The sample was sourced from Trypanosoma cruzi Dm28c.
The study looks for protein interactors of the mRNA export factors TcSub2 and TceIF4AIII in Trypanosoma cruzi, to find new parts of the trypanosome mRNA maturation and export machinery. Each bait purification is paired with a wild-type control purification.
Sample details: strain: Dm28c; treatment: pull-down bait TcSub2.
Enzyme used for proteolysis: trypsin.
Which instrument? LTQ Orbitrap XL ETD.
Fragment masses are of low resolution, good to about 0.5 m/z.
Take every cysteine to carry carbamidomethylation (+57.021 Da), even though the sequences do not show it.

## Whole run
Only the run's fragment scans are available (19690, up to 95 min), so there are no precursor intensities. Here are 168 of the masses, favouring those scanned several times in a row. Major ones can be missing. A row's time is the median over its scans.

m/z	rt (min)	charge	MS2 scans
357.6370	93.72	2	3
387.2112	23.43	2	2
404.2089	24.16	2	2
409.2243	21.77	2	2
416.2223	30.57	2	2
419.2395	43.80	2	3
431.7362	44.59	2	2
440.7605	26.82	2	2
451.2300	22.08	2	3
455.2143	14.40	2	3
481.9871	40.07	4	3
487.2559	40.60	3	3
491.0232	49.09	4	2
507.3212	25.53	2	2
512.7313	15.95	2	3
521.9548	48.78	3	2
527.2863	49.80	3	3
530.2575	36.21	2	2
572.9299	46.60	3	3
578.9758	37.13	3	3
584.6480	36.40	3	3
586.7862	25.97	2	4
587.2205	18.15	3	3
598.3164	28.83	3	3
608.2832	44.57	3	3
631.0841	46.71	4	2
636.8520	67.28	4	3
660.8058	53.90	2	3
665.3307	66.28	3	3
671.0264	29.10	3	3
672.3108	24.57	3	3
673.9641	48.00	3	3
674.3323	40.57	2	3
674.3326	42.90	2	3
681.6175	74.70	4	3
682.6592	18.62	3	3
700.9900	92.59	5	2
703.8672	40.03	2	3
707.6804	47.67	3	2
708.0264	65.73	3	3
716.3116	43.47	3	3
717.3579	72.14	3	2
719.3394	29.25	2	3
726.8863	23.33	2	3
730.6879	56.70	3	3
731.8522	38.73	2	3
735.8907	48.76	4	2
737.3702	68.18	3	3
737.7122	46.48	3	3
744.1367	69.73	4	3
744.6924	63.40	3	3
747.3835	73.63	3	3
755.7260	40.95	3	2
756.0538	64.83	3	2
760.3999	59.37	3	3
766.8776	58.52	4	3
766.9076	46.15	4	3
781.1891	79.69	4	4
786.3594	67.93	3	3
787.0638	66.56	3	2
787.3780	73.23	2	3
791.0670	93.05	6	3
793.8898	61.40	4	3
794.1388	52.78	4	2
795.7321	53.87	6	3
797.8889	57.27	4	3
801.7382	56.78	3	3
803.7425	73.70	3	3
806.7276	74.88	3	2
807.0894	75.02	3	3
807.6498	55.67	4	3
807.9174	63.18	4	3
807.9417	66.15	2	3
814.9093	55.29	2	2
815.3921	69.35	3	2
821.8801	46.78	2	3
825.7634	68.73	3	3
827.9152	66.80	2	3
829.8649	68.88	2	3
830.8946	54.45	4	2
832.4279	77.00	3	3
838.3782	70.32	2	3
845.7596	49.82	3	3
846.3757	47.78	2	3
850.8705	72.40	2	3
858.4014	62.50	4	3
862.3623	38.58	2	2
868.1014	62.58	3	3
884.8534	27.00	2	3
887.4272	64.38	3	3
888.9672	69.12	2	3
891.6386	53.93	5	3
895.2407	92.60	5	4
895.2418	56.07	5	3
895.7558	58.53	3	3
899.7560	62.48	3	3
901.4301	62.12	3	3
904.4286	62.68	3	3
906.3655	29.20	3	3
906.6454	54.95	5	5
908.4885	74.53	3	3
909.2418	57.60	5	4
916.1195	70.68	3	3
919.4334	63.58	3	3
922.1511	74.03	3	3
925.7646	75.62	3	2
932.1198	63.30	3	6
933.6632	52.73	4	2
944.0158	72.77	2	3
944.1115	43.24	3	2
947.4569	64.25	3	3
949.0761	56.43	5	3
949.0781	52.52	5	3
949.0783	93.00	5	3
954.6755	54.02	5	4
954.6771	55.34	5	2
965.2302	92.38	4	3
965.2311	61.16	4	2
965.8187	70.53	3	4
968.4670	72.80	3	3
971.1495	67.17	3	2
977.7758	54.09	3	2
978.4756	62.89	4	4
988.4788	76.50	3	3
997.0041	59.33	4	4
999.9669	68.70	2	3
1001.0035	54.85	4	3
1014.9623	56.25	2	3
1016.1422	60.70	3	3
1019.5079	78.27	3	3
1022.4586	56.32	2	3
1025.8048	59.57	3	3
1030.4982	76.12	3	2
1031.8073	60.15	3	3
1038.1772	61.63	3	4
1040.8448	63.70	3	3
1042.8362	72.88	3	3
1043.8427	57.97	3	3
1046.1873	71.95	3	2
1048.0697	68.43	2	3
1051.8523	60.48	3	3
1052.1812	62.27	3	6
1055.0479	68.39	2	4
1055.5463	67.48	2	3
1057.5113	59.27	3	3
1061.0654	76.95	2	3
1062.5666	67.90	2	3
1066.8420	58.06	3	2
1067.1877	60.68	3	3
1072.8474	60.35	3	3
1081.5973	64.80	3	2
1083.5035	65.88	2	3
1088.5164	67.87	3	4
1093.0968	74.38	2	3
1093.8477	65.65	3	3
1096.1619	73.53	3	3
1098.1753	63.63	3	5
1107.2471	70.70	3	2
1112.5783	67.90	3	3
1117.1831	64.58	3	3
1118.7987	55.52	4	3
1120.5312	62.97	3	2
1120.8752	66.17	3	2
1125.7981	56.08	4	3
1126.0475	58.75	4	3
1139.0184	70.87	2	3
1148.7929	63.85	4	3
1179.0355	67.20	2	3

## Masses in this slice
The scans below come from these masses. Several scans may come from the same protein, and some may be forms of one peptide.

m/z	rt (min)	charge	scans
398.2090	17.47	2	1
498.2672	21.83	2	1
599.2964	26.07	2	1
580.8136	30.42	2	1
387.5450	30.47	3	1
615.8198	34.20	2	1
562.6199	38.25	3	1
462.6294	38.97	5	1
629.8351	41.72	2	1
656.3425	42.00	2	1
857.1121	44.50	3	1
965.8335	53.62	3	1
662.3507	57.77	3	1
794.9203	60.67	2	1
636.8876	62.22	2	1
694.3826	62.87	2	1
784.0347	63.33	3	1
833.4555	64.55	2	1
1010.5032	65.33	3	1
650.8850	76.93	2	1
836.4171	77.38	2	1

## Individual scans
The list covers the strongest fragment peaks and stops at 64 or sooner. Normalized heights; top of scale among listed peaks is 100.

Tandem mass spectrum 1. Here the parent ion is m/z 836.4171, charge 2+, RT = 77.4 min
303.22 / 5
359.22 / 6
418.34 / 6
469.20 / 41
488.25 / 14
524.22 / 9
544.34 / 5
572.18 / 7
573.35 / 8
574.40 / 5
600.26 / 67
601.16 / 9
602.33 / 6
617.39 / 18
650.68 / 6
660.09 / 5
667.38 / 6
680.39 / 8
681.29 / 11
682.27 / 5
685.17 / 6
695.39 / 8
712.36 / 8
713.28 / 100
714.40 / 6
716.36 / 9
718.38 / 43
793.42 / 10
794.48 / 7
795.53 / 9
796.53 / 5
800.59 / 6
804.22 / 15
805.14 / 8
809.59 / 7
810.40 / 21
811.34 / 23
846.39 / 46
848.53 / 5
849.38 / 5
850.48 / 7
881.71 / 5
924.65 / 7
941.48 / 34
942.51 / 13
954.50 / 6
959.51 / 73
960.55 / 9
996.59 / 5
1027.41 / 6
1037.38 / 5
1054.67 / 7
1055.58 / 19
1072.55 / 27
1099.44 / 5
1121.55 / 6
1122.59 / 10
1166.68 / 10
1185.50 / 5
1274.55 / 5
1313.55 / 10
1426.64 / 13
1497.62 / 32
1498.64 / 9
Suggested sequence: (pyro)-QELDMLLQTEELAR
Confidence: 99%
Peaks accounted for: 359.22 y3; 488.25 y4; 617.39 y5; 718.38 y6; 846.39 y7; 959.51 y8; 1072.55 y9; 716.36 y12(2+); 469.20 b4; 600.26 b5; 713.28 b6; 954.50 b8; 1313.55 b11; 1426.64 b12; 1497.62 b13; 941.48 y8-H2O; 1054.67 y9-H2O; 1185.50 y10-H2O; 695.39 b6-H2O; 1037.38 b9-H2O; 572.18 a5; 1027.41 a9; 1055.58 y9-NH3 or b9; 601.16 b5+i; 714.40 b6+i; 942.51 y8-H2O+i; 960.55 y8+i; 1498.64 b13+i

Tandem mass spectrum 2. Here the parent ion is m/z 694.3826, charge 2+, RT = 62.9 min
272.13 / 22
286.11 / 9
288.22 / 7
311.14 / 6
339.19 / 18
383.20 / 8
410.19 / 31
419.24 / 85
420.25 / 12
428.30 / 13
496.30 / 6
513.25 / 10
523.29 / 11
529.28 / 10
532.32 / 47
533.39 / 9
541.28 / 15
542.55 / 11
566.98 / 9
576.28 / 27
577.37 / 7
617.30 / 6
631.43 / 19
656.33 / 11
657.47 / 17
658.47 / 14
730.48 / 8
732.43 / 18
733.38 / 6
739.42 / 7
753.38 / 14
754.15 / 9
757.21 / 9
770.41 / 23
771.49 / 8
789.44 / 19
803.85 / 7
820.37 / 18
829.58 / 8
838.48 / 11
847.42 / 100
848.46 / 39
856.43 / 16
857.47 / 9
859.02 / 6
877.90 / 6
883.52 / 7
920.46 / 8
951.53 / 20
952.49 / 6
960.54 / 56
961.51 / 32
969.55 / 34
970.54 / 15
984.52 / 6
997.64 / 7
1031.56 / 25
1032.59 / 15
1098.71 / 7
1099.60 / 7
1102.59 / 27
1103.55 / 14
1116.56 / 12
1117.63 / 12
Suggested sequence: EGVAAIDTVLFPR
Confidence: 99%
Peaks accounted for: 272.13 y2; 419.24 y3; 532.32 y4; 631.43 y5; 732.43 y6; 847.42 y7; 960.54 y8; 1031.56 y9; 1102.59 y10; 286.11 b3; 428.30 b5; 541.28 b6; 656.33 b7; 856.43 b9; 969.55 b10; 1116.56 b11; 339.19 b4-H2O; 410.19 b5-H2O; 523.29 b6-H2O; 739.42 b8-H2O; 838.48 b9-H2O; 951.53 b10-H2O; 1098.71 b11-H2O; 1099.60 b11-NH3; 513.25 a6; 420.25 y3+i; 533.39 y4+i; 733.38 y6+i; 848.46 y7+i; 857.47 b9+i; 952.49 b10-H2O+i; 961.51 y8+i; 970.54 b10+i; 1032.59 y9+i; 1103.55 y10+i

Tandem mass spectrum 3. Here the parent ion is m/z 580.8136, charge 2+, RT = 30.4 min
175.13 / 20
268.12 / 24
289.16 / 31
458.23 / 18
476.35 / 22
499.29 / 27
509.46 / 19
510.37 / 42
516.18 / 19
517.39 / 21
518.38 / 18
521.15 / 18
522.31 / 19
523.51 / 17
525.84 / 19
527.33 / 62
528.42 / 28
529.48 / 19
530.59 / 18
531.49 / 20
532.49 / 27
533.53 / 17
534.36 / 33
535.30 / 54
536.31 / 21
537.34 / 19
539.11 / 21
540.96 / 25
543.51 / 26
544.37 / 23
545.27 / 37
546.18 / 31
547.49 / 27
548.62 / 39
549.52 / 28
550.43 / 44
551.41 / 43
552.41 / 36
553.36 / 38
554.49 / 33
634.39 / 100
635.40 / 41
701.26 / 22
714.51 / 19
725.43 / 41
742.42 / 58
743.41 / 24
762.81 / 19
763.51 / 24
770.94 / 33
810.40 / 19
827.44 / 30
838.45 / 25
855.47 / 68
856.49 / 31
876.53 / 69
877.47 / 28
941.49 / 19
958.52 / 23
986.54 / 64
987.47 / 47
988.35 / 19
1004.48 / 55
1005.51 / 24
Suggested sequence: RQLEGSAIMR
Confidence: 99%
Peaks accounted for: 175.13 y1; 634.39 y6; 763.51 y7; 876.53 y8; 1004.48 y9; 527.33 b4; 742.42 b7; 855.47 b8; 986.54 b9; 268.12 b2-NH3; 838.45 b8-NH3; 499.29 a4; 958.52 a9; 289.16 y5(2+) or y2-NH3; 528.42 b4+i; 635.40 y6+i; 743.41 b7+i; 856.49 b8+i; 877.47 y8+i; 987.47 b9+i; 1005.51 y9+i

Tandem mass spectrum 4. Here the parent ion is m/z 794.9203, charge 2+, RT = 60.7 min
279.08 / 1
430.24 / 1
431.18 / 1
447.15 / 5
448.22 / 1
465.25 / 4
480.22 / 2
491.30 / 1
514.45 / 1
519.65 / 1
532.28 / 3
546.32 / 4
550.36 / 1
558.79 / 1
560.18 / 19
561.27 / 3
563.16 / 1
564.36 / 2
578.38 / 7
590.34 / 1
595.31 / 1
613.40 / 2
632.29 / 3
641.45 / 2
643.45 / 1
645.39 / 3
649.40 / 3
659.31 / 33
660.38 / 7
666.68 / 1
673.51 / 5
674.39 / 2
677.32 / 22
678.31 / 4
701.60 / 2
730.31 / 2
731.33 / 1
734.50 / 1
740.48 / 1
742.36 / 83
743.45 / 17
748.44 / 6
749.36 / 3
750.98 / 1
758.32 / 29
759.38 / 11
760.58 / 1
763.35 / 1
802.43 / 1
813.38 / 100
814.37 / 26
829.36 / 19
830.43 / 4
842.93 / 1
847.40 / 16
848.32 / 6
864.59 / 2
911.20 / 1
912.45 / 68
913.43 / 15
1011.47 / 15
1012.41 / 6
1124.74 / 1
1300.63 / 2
Suggested sequence: SVYDLVVAPVDAAGGR
Confidence: 99%
Peaks accounted for: 431.18 y5; 546.32 y6; 645.39 y7; 742.36 y8; 813.38 y9; 912.45 y10; 1011.47 y11; 465.25 b4; 578.38 b5; 677.32 b6; 847.40 b8; 1300.63 b13; 447.15 b4-H2O; 560.18 b5-H2O; 659.31 b6-H2O; 758.32 b7-H2O; 829.36 b8-H2O; 649.40 a6; 748.44 a7; 448.22 b4-H2O+i; 660.38 b6-H2O+i; 678.31 b6+i; 743.45 y8+i; 759.38 b7-H2O+i; 814.37 y9+i; 848.32 b8+i; 913.43 y10+i; 1012.41 y11+i

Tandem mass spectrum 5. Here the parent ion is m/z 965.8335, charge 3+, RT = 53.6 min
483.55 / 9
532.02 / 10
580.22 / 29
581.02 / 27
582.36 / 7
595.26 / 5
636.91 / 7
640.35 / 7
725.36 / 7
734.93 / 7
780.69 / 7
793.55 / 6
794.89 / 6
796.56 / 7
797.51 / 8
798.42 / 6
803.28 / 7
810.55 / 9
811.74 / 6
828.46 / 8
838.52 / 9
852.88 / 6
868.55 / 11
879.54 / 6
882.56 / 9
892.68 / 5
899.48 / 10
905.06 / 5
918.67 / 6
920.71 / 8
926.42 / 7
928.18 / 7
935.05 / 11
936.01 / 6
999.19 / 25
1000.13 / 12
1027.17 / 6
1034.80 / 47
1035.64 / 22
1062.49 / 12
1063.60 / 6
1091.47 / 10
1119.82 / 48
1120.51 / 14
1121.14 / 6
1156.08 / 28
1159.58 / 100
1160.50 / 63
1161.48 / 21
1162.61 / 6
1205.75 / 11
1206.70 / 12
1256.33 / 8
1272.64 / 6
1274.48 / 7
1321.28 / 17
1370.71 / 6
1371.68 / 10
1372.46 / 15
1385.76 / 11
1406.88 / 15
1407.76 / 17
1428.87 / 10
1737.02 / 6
Suggested sequence: not identified

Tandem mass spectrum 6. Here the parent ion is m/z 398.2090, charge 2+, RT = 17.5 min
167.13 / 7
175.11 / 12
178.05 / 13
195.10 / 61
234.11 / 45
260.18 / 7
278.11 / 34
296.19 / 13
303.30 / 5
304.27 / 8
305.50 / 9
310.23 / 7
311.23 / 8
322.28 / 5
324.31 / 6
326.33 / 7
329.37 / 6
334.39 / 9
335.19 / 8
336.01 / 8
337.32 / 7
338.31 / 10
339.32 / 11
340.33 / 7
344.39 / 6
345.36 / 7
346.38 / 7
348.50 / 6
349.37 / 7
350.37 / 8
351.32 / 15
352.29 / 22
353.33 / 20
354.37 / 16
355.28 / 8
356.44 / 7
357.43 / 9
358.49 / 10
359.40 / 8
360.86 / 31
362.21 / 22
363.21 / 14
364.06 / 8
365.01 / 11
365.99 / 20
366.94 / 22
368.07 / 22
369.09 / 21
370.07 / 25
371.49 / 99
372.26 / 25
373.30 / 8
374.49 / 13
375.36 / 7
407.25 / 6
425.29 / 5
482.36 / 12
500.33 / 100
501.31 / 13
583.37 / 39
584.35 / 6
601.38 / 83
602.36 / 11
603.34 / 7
Suggested sequence: GHTEPVR
Confidence: 99%
Peaks accounted for: 175.11 y1; 500.33 y4; 601.38 y5; 195.10 b2; 296.19 b3; 425.29 b4; 482.36 y4-H2O; 278.11 b3-H2O; 407.25 b4-H2O; 167.13 a2; 501.31 y4+i; 602.36 y5+i

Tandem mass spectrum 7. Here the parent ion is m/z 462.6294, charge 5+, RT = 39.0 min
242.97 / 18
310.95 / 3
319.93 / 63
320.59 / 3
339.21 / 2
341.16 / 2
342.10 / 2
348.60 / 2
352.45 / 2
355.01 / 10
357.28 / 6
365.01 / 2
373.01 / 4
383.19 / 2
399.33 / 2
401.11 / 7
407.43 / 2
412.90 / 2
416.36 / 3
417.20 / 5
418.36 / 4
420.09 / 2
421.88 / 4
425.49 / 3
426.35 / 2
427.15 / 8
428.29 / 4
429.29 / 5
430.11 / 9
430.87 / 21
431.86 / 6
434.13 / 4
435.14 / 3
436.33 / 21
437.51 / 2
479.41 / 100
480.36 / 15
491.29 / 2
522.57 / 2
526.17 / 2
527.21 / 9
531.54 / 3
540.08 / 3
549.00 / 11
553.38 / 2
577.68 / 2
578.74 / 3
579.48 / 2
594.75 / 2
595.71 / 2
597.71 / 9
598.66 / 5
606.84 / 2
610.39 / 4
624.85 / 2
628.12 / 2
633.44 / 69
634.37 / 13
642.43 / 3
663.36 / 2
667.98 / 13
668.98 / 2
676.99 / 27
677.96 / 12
Suggested sequence: VSSEHHIAFADASPFGNGRPGR
Confidence: 90%
Peaks accounted for: 430.87 y8(2+); 479.41 y9(2+); 597.71 b11(2+); 633.44 b12(2+); 676.99 b13(2+); 667.98 b13-H2O(2+)

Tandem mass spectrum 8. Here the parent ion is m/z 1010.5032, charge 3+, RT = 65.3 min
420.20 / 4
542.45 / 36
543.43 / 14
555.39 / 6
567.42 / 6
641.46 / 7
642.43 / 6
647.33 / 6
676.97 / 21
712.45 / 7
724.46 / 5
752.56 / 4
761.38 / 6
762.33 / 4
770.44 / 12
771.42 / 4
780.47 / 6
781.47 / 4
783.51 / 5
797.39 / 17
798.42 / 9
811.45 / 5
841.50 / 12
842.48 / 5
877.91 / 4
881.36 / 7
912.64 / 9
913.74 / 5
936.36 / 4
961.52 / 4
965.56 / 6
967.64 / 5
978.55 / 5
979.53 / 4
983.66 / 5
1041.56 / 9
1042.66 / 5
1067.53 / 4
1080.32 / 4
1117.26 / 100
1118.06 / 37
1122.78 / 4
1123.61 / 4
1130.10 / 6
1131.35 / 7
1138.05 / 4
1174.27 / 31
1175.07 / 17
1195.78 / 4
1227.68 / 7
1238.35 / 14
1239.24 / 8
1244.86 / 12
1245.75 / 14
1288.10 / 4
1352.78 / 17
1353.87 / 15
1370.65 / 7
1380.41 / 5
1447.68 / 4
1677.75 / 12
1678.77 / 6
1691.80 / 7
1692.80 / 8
Suggested sequence: (ac)-STPQVQNPPVEDDEVPTLEAAEVPQVAK
Confidence: 90%
Peaks accounted for: 542.45 y5; 641.46 y6; 770.44 y7; 841.50 y8; 912.64 y9; 1041.56 y10; 1352.78 y13; 676.97 y13(2+); 1117.26 y21(2+); 1174.27 y22(2+); 1238.35 y23(2+); 555.39 b5; 797.39 b7; 1677.75 b15; 1244.86 b23(2+); 961.52 y18-H2O(2+); 543.43 y5+i; 771.42 y7+i; 798.42 b7+i; 842.48 y8+i; 913.74 y9+i; 1042.66 y10+i; 1353.87 y13+i; 1678.77 b15+i

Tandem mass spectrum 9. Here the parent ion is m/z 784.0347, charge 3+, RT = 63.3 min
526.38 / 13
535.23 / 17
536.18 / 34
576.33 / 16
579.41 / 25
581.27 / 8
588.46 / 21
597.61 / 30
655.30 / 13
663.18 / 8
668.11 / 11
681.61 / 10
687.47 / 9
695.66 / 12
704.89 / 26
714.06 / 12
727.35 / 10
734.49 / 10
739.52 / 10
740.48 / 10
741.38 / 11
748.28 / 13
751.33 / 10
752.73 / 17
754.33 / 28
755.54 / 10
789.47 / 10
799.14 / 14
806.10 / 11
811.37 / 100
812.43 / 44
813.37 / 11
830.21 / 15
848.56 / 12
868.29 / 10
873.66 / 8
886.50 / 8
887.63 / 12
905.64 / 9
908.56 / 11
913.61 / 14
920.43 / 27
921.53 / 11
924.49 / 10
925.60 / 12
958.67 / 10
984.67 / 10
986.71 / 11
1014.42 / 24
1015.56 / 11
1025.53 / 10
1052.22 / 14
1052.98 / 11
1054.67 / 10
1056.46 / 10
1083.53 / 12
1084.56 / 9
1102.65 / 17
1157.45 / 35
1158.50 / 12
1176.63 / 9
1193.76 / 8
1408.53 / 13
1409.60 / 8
Suggested sequence: YTANEFSQDTPATIGVEFMTK
Confidence: 99%
Peaks accounted for: 526.38 y4; 655.30 y5; 754.33 y6; 811.37 y7; 924.49 y8; 1025.53 y9; 597.61 y11(2+); 886.50 y16(2+); 1056.46 b9; 1157.45 b10; 579.41 b10(2+); 663.18 b12(2+); 714.06 b13(2+); 799.14 b15(2+); 848.56 b16(2+); 986.71 b18(2+); 1052.22 b19(2+); 1102.65 b20(2+); 1176.63 y11-NH3; 812.43 y7+i; 1158.50 b10+i

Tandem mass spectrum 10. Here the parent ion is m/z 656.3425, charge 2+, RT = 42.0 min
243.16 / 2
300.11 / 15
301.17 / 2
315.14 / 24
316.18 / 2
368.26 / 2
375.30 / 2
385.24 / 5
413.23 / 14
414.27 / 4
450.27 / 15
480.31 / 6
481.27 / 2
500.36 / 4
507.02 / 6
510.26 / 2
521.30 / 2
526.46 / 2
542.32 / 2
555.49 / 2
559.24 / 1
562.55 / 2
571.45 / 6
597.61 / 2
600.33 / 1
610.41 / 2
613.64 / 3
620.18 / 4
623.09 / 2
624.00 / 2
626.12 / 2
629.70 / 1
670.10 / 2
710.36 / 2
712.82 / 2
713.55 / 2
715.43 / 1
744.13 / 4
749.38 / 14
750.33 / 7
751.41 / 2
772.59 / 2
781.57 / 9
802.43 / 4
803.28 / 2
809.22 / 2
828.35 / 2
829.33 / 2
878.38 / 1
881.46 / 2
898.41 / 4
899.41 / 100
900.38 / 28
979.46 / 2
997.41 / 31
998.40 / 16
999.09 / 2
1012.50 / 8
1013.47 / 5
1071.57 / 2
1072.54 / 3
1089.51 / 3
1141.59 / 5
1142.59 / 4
Suggested sequence: AVELPSDDAVPAK
Confidence: 99%
Peaks accounted for: 315.14 y3; 414.27 y4; 802.43 y8; 899.41 y9; 450.27 y9(2+); 1012.50 y10; 1141.59 y11; 571.45 y11(2+); 300.11 b3; 413.23 b4; 898.41 b9; 997.41 b10; 979.46 b10-H2O; 385.24 a4; 803.28 y8+i; 900.38 y9+i; 998.40 b10+i; 1013.47 y10+i; 1142.59 y11+i

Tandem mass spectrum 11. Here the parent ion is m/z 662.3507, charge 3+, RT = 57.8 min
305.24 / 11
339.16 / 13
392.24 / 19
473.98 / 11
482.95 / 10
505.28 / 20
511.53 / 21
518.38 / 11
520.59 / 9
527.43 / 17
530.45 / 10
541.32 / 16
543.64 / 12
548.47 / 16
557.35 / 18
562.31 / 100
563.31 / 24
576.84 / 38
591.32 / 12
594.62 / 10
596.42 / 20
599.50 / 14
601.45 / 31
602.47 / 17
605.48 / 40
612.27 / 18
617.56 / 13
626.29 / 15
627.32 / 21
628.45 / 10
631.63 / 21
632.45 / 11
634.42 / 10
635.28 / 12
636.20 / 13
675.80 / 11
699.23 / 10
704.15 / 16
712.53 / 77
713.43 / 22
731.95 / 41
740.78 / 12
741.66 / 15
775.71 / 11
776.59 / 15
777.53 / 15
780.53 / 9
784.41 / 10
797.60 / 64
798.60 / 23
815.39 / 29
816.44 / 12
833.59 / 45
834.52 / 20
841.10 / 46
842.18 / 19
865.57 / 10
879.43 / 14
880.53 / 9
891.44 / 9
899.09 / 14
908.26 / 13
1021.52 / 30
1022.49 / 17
Suggested sequence: AVSEEHLIAAMGLTGLSTGK
Confidence: 99%
Peaks accounted for: 305.24 y3; 392.24 y4; 505.28 y5; 562.31 y6; 833.59 y9; 482.95 y10(2+); 518.38 y11(2+); 908.26 y18(2+); 879.43 b8; 1021.52 b10; 511.53 b10(2+); 605.48 b12(2+); 712.53 b14(2+); 740.78 b15(2+); 797.60 b16(2+); 841.10 b17(2+); 891.44 b18(2+); 601.45 y13-H2O(2+); 635.28 b6-H2O; 596.42 b12-H2O(2+); 731.95 b15-H2O(2+); 576.84 b11(2+) or y17(3+); 563.31 y6+i; 834.52 y9+i; 880.53 b8+i; 1022.49 b10+i

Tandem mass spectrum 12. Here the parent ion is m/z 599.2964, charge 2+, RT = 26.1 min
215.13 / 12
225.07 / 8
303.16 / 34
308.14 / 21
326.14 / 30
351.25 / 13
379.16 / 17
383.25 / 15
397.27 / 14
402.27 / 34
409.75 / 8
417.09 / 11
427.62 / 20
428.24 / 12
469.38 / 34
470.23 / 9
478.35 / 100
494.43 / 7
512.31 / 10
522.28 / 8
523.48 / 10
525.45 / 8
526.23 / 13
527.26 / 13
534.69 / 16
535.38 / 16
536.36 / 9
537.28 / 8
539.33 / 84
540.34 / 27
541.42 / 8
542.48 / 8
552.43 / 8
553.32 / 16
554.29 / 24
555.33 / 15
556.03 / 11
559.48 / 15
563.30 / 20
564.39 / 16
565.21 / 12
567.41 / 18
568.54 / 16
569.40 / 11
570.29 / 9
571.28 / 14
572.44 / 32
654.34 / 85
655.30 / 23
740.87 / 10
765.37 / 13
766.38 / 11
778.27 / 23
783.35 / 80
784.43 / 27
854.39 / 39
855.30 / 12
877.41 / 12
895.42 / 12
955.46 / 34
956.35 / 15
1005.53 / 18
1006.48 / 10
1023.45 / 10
Suggested sequence: ELTAEDHVQR
Confidence: 99%
Peaks accounted for: 303.16 y2; 402.27 y3; 539.33 y4; 654.34 y5; 783.35 y6; 854.39 y7; 955.46 y8; 478.35 y8(2+); 895.42 b8; 1023.45 b9; 522.28 y4-NH3; 765.37 y6-H2O; 225.07 b2-H2O; 326.14 b3-H2O; 397.27 b4-H2O; 526.23 b5-H2O; 778.27 b7-H2O; 877.41 b8-H2O; 1005.53 b9-H2O; 215.13 a2; 540.34 y4+i; 655.30 y5+i; 784.43 y6+i; 855.30 y7+i; 956.35 y8+i

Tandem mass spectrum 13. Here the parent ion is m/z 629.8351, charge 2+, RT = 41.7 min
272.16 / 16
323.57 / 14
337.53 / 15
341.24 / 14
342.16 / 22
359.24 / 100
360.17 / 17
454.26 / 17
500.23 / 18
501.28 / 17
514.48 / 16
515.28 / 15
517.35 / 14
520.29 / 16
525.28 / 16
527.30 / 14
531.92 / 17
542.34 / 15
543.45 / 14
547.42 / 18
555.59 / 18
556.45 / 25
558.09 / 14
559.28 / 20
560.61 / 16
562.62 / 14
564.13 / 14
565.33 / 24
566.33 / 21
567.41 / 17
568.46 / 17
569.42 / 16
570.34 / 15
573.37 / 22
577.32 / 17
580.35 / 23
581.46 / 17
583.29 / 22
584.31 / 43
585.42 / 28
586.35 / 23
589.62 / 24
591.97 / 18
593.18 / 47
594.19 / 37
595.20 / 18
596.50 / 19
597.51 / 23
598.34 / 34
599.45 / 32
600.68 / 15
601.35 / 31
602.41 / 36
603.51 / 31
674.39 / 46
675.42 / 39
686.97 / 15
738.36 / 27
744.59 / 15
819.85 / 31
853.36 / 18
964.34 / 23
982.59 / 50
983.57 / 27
Suggested sequence: no confident match

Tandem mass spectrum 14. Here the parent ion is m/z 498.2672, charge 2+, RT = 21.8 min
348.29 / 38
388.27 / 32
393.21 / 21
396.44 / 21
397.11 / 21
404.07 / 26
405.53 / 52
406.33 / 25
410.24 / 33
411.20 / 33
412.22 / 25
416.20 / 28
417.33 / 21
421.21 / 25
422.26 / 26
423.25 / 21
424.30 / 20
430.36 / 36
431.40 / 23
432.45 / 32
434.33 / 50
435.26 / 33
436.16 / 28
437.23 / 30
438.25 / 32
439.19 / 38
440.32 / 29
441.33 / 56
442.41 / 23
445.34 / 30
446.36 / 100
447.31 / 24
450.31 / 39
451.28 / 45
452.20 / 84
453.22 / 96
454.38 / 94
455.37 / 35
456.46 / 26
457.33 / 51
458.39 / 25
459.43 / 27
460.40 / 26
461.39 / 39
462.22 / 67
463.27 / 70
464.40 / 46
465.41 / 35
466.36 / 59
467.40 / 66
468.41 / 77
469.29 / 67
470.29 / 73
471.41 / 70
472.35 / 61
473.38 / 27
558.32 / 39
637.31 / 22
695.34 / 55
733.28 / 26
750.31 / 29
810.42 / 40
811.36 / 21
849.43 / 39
Suggested sequence: NADHQALVK
Confidence: 99%
Peaks accounted for: 430.36 y4; 558.32 y5; 695.34 y6; 348.29 y6(2+); 810.42 y7; 441.33 y8(2+); 438.25 b4; 637.31 b6; 750.31 b7; 849.43 b8; 421.21 b4-NH3; 733.28 b7-NH3; 811.36 y7+i

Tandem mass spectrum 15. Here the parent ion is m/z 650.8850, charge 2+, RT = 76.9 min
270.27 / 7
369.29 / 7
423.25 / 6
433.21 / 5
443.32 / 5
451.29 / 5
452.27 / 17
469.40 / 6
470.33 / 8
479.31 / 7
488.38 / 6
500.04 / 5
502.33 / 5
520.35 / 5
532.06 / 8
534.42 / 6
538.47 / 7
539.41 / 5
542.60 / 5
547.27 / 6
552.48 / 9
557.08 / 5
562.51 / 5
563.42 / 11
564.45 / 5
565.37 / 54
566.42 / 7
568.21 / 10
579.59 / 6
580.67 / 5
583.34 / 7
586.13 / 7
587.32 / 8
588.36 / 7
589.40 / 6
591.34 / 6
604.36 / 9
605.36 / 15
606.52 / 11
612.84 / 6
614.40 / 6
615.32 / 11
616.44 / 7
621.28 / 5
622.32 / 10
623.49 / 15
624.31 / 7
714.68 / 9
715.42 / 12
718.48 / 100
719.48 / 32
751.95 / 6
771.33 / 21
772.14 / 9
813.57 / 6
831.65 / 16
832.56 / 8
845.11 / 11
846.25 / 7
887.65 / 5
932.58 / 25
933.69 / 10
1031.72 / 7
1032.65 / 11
Suggested sequence: (fo)-QIVTIPSFIVR
Confidence: 85%
Peaks accounted for: 534.42 y4; 621.28 y5; 718.48 y6; 831.65 y7; 932.58 y8; 1031.72 y9; 270.27 b2; 470.33 b4; 583.34 b5; 604.36 y5-NH3; 813.57 y7-H2O; 452.27 b4-H2O; 565.37 b5-H2O; 719.48 y6+i; 832.56 y7+i; 933.69 y8+i

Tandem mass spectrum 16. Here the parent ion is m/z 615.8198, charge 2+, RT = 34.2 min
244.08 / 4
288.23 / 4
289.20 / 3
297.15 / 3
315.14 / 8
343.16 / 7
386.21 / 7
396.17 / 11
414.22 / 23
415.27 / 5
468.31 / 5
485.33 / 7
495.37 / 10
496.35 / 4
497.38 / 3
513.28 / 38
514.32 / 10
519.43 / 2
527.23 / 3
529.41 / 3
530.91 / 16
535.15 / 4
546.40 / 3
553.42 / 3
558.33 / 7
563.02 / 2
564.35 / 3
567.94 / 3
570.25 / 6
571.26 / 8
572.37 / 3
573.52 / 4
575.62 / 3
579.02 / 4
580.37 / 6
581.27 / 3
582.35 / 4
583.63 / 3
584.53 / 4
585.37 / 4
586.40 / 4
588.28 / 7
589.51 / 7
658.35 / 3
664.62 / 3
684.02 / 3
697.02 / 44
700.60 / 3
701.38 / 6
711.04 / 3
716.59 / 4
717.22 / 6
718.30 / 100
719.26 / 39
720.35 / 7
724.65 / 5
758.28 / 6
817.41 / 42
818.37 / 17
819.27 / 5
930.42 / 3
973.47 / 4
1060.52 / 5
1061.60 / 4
Suggested sequence: AVSGVVPETESR
Confidence: 99%
Peaks accounted for: 718.30 y6; 817.41 y7; 973.47 y9; 1060.52 y10; 530.91 y10(2+); 315.14 b4; 414.22 b5; 513.28 b6; 244.08 y2-H2O; 701.38 y6-NH3; 297.15 b4-H2O; 396.17 b5-H2O; 495.37 b6-H2O; 386.21 a5; 582.35 a7; 415.27 b5+i; 496.35 b6-H2O+i; 514.32 b6+i; 719.26 y6+i; 818.37 y7+i; 1061.60 y10+i

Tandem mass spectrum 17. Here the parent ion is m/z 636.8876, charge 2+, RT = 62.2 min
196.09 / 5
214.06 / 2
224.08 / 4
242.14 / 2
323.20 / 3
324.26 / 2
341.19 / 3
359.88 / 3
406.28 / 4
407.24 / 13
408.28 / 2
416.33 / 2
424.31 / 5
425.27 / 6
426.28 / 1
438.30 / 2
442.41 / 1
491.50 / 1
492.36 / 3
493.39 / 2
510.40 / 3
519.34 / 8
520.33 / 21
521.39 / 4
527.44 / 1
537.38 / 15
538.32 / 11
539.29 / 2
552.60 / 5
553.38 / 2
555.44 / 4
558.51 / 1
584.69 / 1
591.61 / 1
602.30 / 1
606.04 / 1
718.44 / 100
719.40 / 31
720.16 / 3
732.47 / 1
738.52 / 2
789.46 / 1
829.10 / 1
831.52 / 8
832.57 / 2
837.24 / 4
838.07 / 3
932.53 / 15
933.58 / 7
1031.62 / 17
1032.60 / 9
Compared with scan 15, this peptide measures about 27.99 Da lighter. Shared peaks include scan 15's y6, y7, y8 and y9. Shifted by that mass: that scan's b5 to 555.44.
Suggested sequence: QIVTIPSFIVR
Confidence: 90%
Peaks accounted for: 718.44 y6; 359.88 y6(2+); 831.52 y7; 416.33 y7(2+); 932.53 y8; 1031.62 y9; 341.19 b3; 555.44 b5; 407.24 y7-H2O(2+); 224.08 b2-H2O; 323.20 b3-H2O; 424.31 b4-H2O; 425.27 b4-NH3; 537.38 b5-H2O; 214.06 a2; 426.28 b4-NH3+i; 719.40 y6+i; 832.57 y7+i; 933.58 y8+i; 1032.60 y9+i

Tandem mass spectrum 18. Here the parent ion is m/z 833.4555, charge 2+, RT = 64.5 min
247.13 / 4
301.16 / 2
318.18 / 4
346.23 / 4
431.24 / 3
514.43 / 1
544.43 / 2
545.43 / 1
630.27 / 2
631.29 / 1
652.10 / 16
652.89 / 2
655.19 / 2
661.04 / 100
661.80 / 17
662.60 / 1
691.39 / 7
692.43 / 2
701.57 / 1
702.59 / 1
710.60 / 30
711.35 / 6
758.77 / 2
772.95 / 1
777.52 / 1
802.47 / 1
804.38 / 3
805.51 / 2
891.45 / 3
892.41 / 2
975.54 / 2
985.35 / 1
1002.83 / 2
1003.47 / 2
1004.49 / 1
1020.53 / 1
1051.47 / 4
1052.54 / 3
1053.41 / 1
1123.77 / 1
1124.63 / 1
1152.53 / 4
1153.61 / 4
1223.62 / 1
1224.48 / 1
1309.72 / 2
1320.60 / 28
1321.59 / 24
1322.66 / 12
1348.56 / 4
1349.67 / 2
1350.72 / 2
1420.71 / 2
Suggested sequence: VFVPATCSIFLIGNK
Confidence: 99%
Peaks accounted for: 431.24 y4; 544.43 y5; 691.39 y6; 804.38 y7; 891.45 y8; 1051.47 y9; 1152.53 y10; 1320.60 y12; 661.04 y12(2+); 710.60 y13(2+); 247.13 b2; 346.23 b3; 975.54 b9; 1348.56 b12; 652.10 y12-H2O(2+); 692.43 y6+i; 892.41 y8+i; 1052.54 y9+i; 1321.59 y12+i; 1349.67 b12+i

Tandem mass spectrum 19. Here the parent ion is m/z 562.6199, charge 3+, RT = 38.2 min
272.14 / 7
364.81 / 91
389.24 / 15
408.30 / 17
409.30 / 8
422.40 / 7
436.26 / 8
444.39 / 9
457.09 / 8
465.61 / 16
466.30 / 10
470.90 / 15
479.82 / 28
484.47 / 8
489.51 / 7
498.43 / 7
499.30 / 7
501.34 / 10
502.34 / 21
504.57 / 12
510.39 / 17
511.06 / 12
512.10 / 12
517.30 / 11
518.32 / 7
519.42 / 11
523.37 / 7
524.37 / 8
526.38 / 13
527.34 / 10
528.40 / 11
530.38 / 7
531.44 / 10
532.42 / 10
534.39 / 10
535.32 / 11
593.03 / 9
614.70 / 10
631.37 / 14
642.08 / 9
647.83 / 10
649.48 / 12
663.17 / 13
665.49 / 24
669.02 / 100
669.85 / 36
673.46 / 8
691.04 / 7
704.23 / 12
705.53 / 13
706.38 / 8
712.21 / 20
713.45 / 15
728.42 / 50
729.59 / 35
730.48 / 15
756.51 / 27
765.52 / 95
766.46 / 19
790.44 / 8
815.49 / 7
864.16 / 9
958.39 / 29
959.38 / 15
Suggested sequence: GVAEGRDDASPELLTR
Confidence: 99%
Peaks accounted for: 389.24 y3; 502.34 y4; 631.37 y5; 728.42 y6; 364.81 y6(2+); 815.49 y7; 408.30 y7(2+); 501.34 y9(2+); 665.49 y12(2+); 765.52 y14(2+); 436.26 b9(2+); 958.39 b10; 479.82 b10(2+); 528.40 b11(2+); 593.03 b12(2+); 649.48 b13(2+); 519.42 b11-H2O(2+); 756.51 b15(2+) or y14-H2O(2+); 959.38 b10+i

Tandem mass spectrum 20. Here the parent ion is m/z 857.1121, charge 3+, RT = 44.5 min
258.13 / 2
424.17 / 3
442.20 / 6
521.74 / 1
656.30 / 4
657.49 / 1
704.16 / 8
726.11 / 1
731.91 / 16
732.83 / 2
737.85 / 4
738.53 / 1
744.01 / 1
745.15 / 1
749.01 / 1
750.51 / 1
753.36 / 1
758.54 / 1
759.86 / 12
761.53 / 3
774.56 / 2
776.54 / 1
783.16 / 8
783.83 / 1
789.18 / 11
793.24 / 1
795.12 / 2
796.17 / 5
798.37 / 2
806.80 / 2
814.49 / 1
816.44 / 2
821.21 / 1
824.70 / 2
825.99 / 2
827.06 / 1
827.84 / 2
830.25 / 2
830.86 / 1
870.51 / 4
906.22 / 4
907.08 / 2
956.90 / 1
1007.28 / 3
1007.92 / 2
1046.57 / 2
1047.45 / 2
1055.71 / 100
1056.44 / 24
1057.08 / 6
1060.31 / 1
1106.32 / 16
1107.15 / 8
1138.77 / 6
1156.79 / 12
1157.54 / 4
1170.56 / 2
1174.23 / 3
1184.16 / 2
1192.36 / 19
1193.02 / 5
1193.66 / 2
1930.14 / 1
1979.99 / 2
Suggested sequence: SVATTPTTAAGVVAATEKDAAPQQQR
Confidence: 99%
Peaks accounted for: 656.30 y5; 798.37 y7; 870.51 y17(2+); 906.22 y18(2+); 1007.28 y20(2+); 1055.71 y21(2+); 704.16 y21(3+); 1106.32 y22(2+); 737.85 y22(3+); 1192.36 y24(2+); 825.99 y16-H2O(2+); 731.91 y22-H2O(3+); 789.18 y24-H2O(3+); 442.20 b5-H2O; 1138.77 b13-H2O; 1156.79 y23(2+) or b13; 657.49 y5+i

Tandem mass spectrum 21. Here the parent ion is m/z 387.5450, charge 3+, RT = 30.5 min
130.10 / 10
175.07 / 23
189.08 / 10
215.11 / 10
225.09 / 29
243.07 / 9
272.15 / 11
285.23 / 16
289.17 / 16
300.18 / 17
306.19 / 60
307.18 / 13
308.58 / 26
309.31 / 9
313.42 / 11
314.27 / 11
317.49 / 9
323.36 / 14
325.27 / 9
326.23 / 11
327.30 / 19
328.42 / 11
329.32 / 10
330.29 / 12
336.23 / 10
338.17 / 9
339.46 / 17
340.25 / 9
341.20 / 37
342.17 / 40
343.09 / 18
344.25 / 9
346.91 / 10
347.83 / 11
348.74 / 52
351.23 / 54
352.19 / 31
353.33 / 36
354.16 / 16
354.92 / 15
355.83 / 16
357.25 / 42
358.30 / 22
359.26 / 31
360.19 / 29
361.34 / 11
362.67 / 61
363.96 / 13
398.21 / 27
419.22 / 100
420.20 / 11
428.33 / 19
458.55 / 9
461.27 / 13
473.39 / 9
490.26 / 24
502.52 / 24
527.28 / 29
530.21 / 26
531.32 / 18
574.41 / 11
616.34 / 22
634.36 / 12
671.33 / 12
The same neutral mass as scan 3, in a different charge state and at about the same time. Shared peaks include scan 3's b4, y1 and y6.
Suggested sequence: RQLEGSAIMR
Confidence: 99%
Peaks accounted for: 175.07 y1; 306.19 y2; 419.22 y3; 490.26 y4; 634.36 y6; 285.23 b2; 398.21 b3; 527.28 b4; 671.33 b6; 336.23 b6(2+); 428.33 b8(2+); 362.67 b7-H2O(2+); 420.20 y3+i

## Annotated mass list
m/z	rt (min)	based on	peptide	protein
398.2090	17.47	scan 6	GHTEPVR	Uncharacterized protein (V5BKT2)
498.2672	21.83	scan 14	NADHQALVK	Cytochrome c oxidase subunit IV (V5BF65)
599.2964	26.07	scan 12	ELTAEDHVQR	Uncharacterized protein (V5BKT2)
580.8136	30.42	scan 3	RQLEGSAIMR	Small ribosomal subunit protein uS4 (A0A7J6YHA1)
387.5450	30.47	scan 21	RQLEGSAIMR	Small ribosomal subunit protein uS4 (A0A7J6YHA1)
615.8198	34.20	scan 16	AVSGVVPETESR	Nascent polypeptide associated complex subunit (V5BDN6)
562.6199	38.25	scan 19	GVAEGRDDASPELLTR	CCHC-type domain-containing protein (V5C159)
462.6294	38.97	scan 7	VSSEHHIAFADASPFGNGRPGR	Small ribosomal subunit protein uS4 (A0A7J6YHA1)
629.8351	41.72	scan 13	no label	-
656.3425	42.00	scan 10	AVELPSDDAVPAK	Uncharacterized protein (V5BKT2)
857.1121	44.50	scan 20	SVATTPTTAAGVVAATEKDAAPQQQR	CCHC-type domain-containing protein (V5C159)
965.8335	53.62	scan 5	no label	-
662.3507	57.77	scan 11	AVSEEHLIAAMGLTGLSTGK	Putative ADP-ribosylation factor (A0A2V2UQG0)
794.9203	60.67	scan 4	SVYDLVVAPVDAAGGR	Small GTP-binding protein Rab11 (V5BJM4)
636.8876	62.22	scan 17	QIVTIPSFIVR	Small ribosomal subunit protein uS4 (A0A7J6YHA1)
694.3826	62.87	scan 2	EGVAAIDTVLFPR	Uncharacterized protein (V5BKT2)
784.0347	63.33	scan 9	YTANEFSQDTPATIGVEFMTK	Small GTP-binding protein Rab11 (V5BJM4)
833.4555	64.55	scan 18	VFVPATCSIFLIGNK	Small GTP-binding protein Rab11 (V5BJM4)
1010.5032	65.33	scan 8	(ac)-STPQVQNPPVEDDEVPTLEAAEVPQVAK	Nascent polypeptide associated complex subunit (V5BDN6)
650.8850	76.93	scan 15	(fo)-QIVTIPSFIVR	Small ribosomal subunit protein uS4 (A0A7J6YHA1)
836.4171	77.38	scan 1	(pyro)-QELDMLLQTEELAR	Putative ADP-ribosylation factor (A0A2V2UQG0)

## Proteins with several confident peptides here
- Scans 1 and 11: 2 peptides of Putative ADP-ribosylation factor (C3747_192g29, A0A2V2UQG0). These scans cover residues 108-121 and 136-155 of its 194 residues.
- Scans 2, 6, 10 and 12: 4 peptides of Uncharacterized protein (TCDM_06615, V5BKT2). These scans cover residues 14-23, 131-143, 203-215 and 416-422 of its 547 residues.
- Scans 3, 7, 15, 17 and 21: 3 peptides of Small ribosomal subunit protein uS4 (ECC02_000878, A0A7J6YHA1). These scans cover residues 324-333 and 394-426 of its 446 residues.
- Scans 4, 9 and 18: 3 peptides of Small GTP-binding protein Rab11 (TCDM_03285, V5BJM4). These scans cover residues 71-91, 151-165 and 211-226 of its 261 residues.
- Scans 8 and 16: 2 peptides of Nascent polypeptide associated complex subunit (TCDM_05688, V5BDN6). These scans cover residues 2-29 and 100-111 of its 181 residues.
- Scans 19 and 20: 2 peptides of CCHC-type domain-containing protein (TCDM_00643, V5C159). These scans cover residues 76-117 of its 319 residues.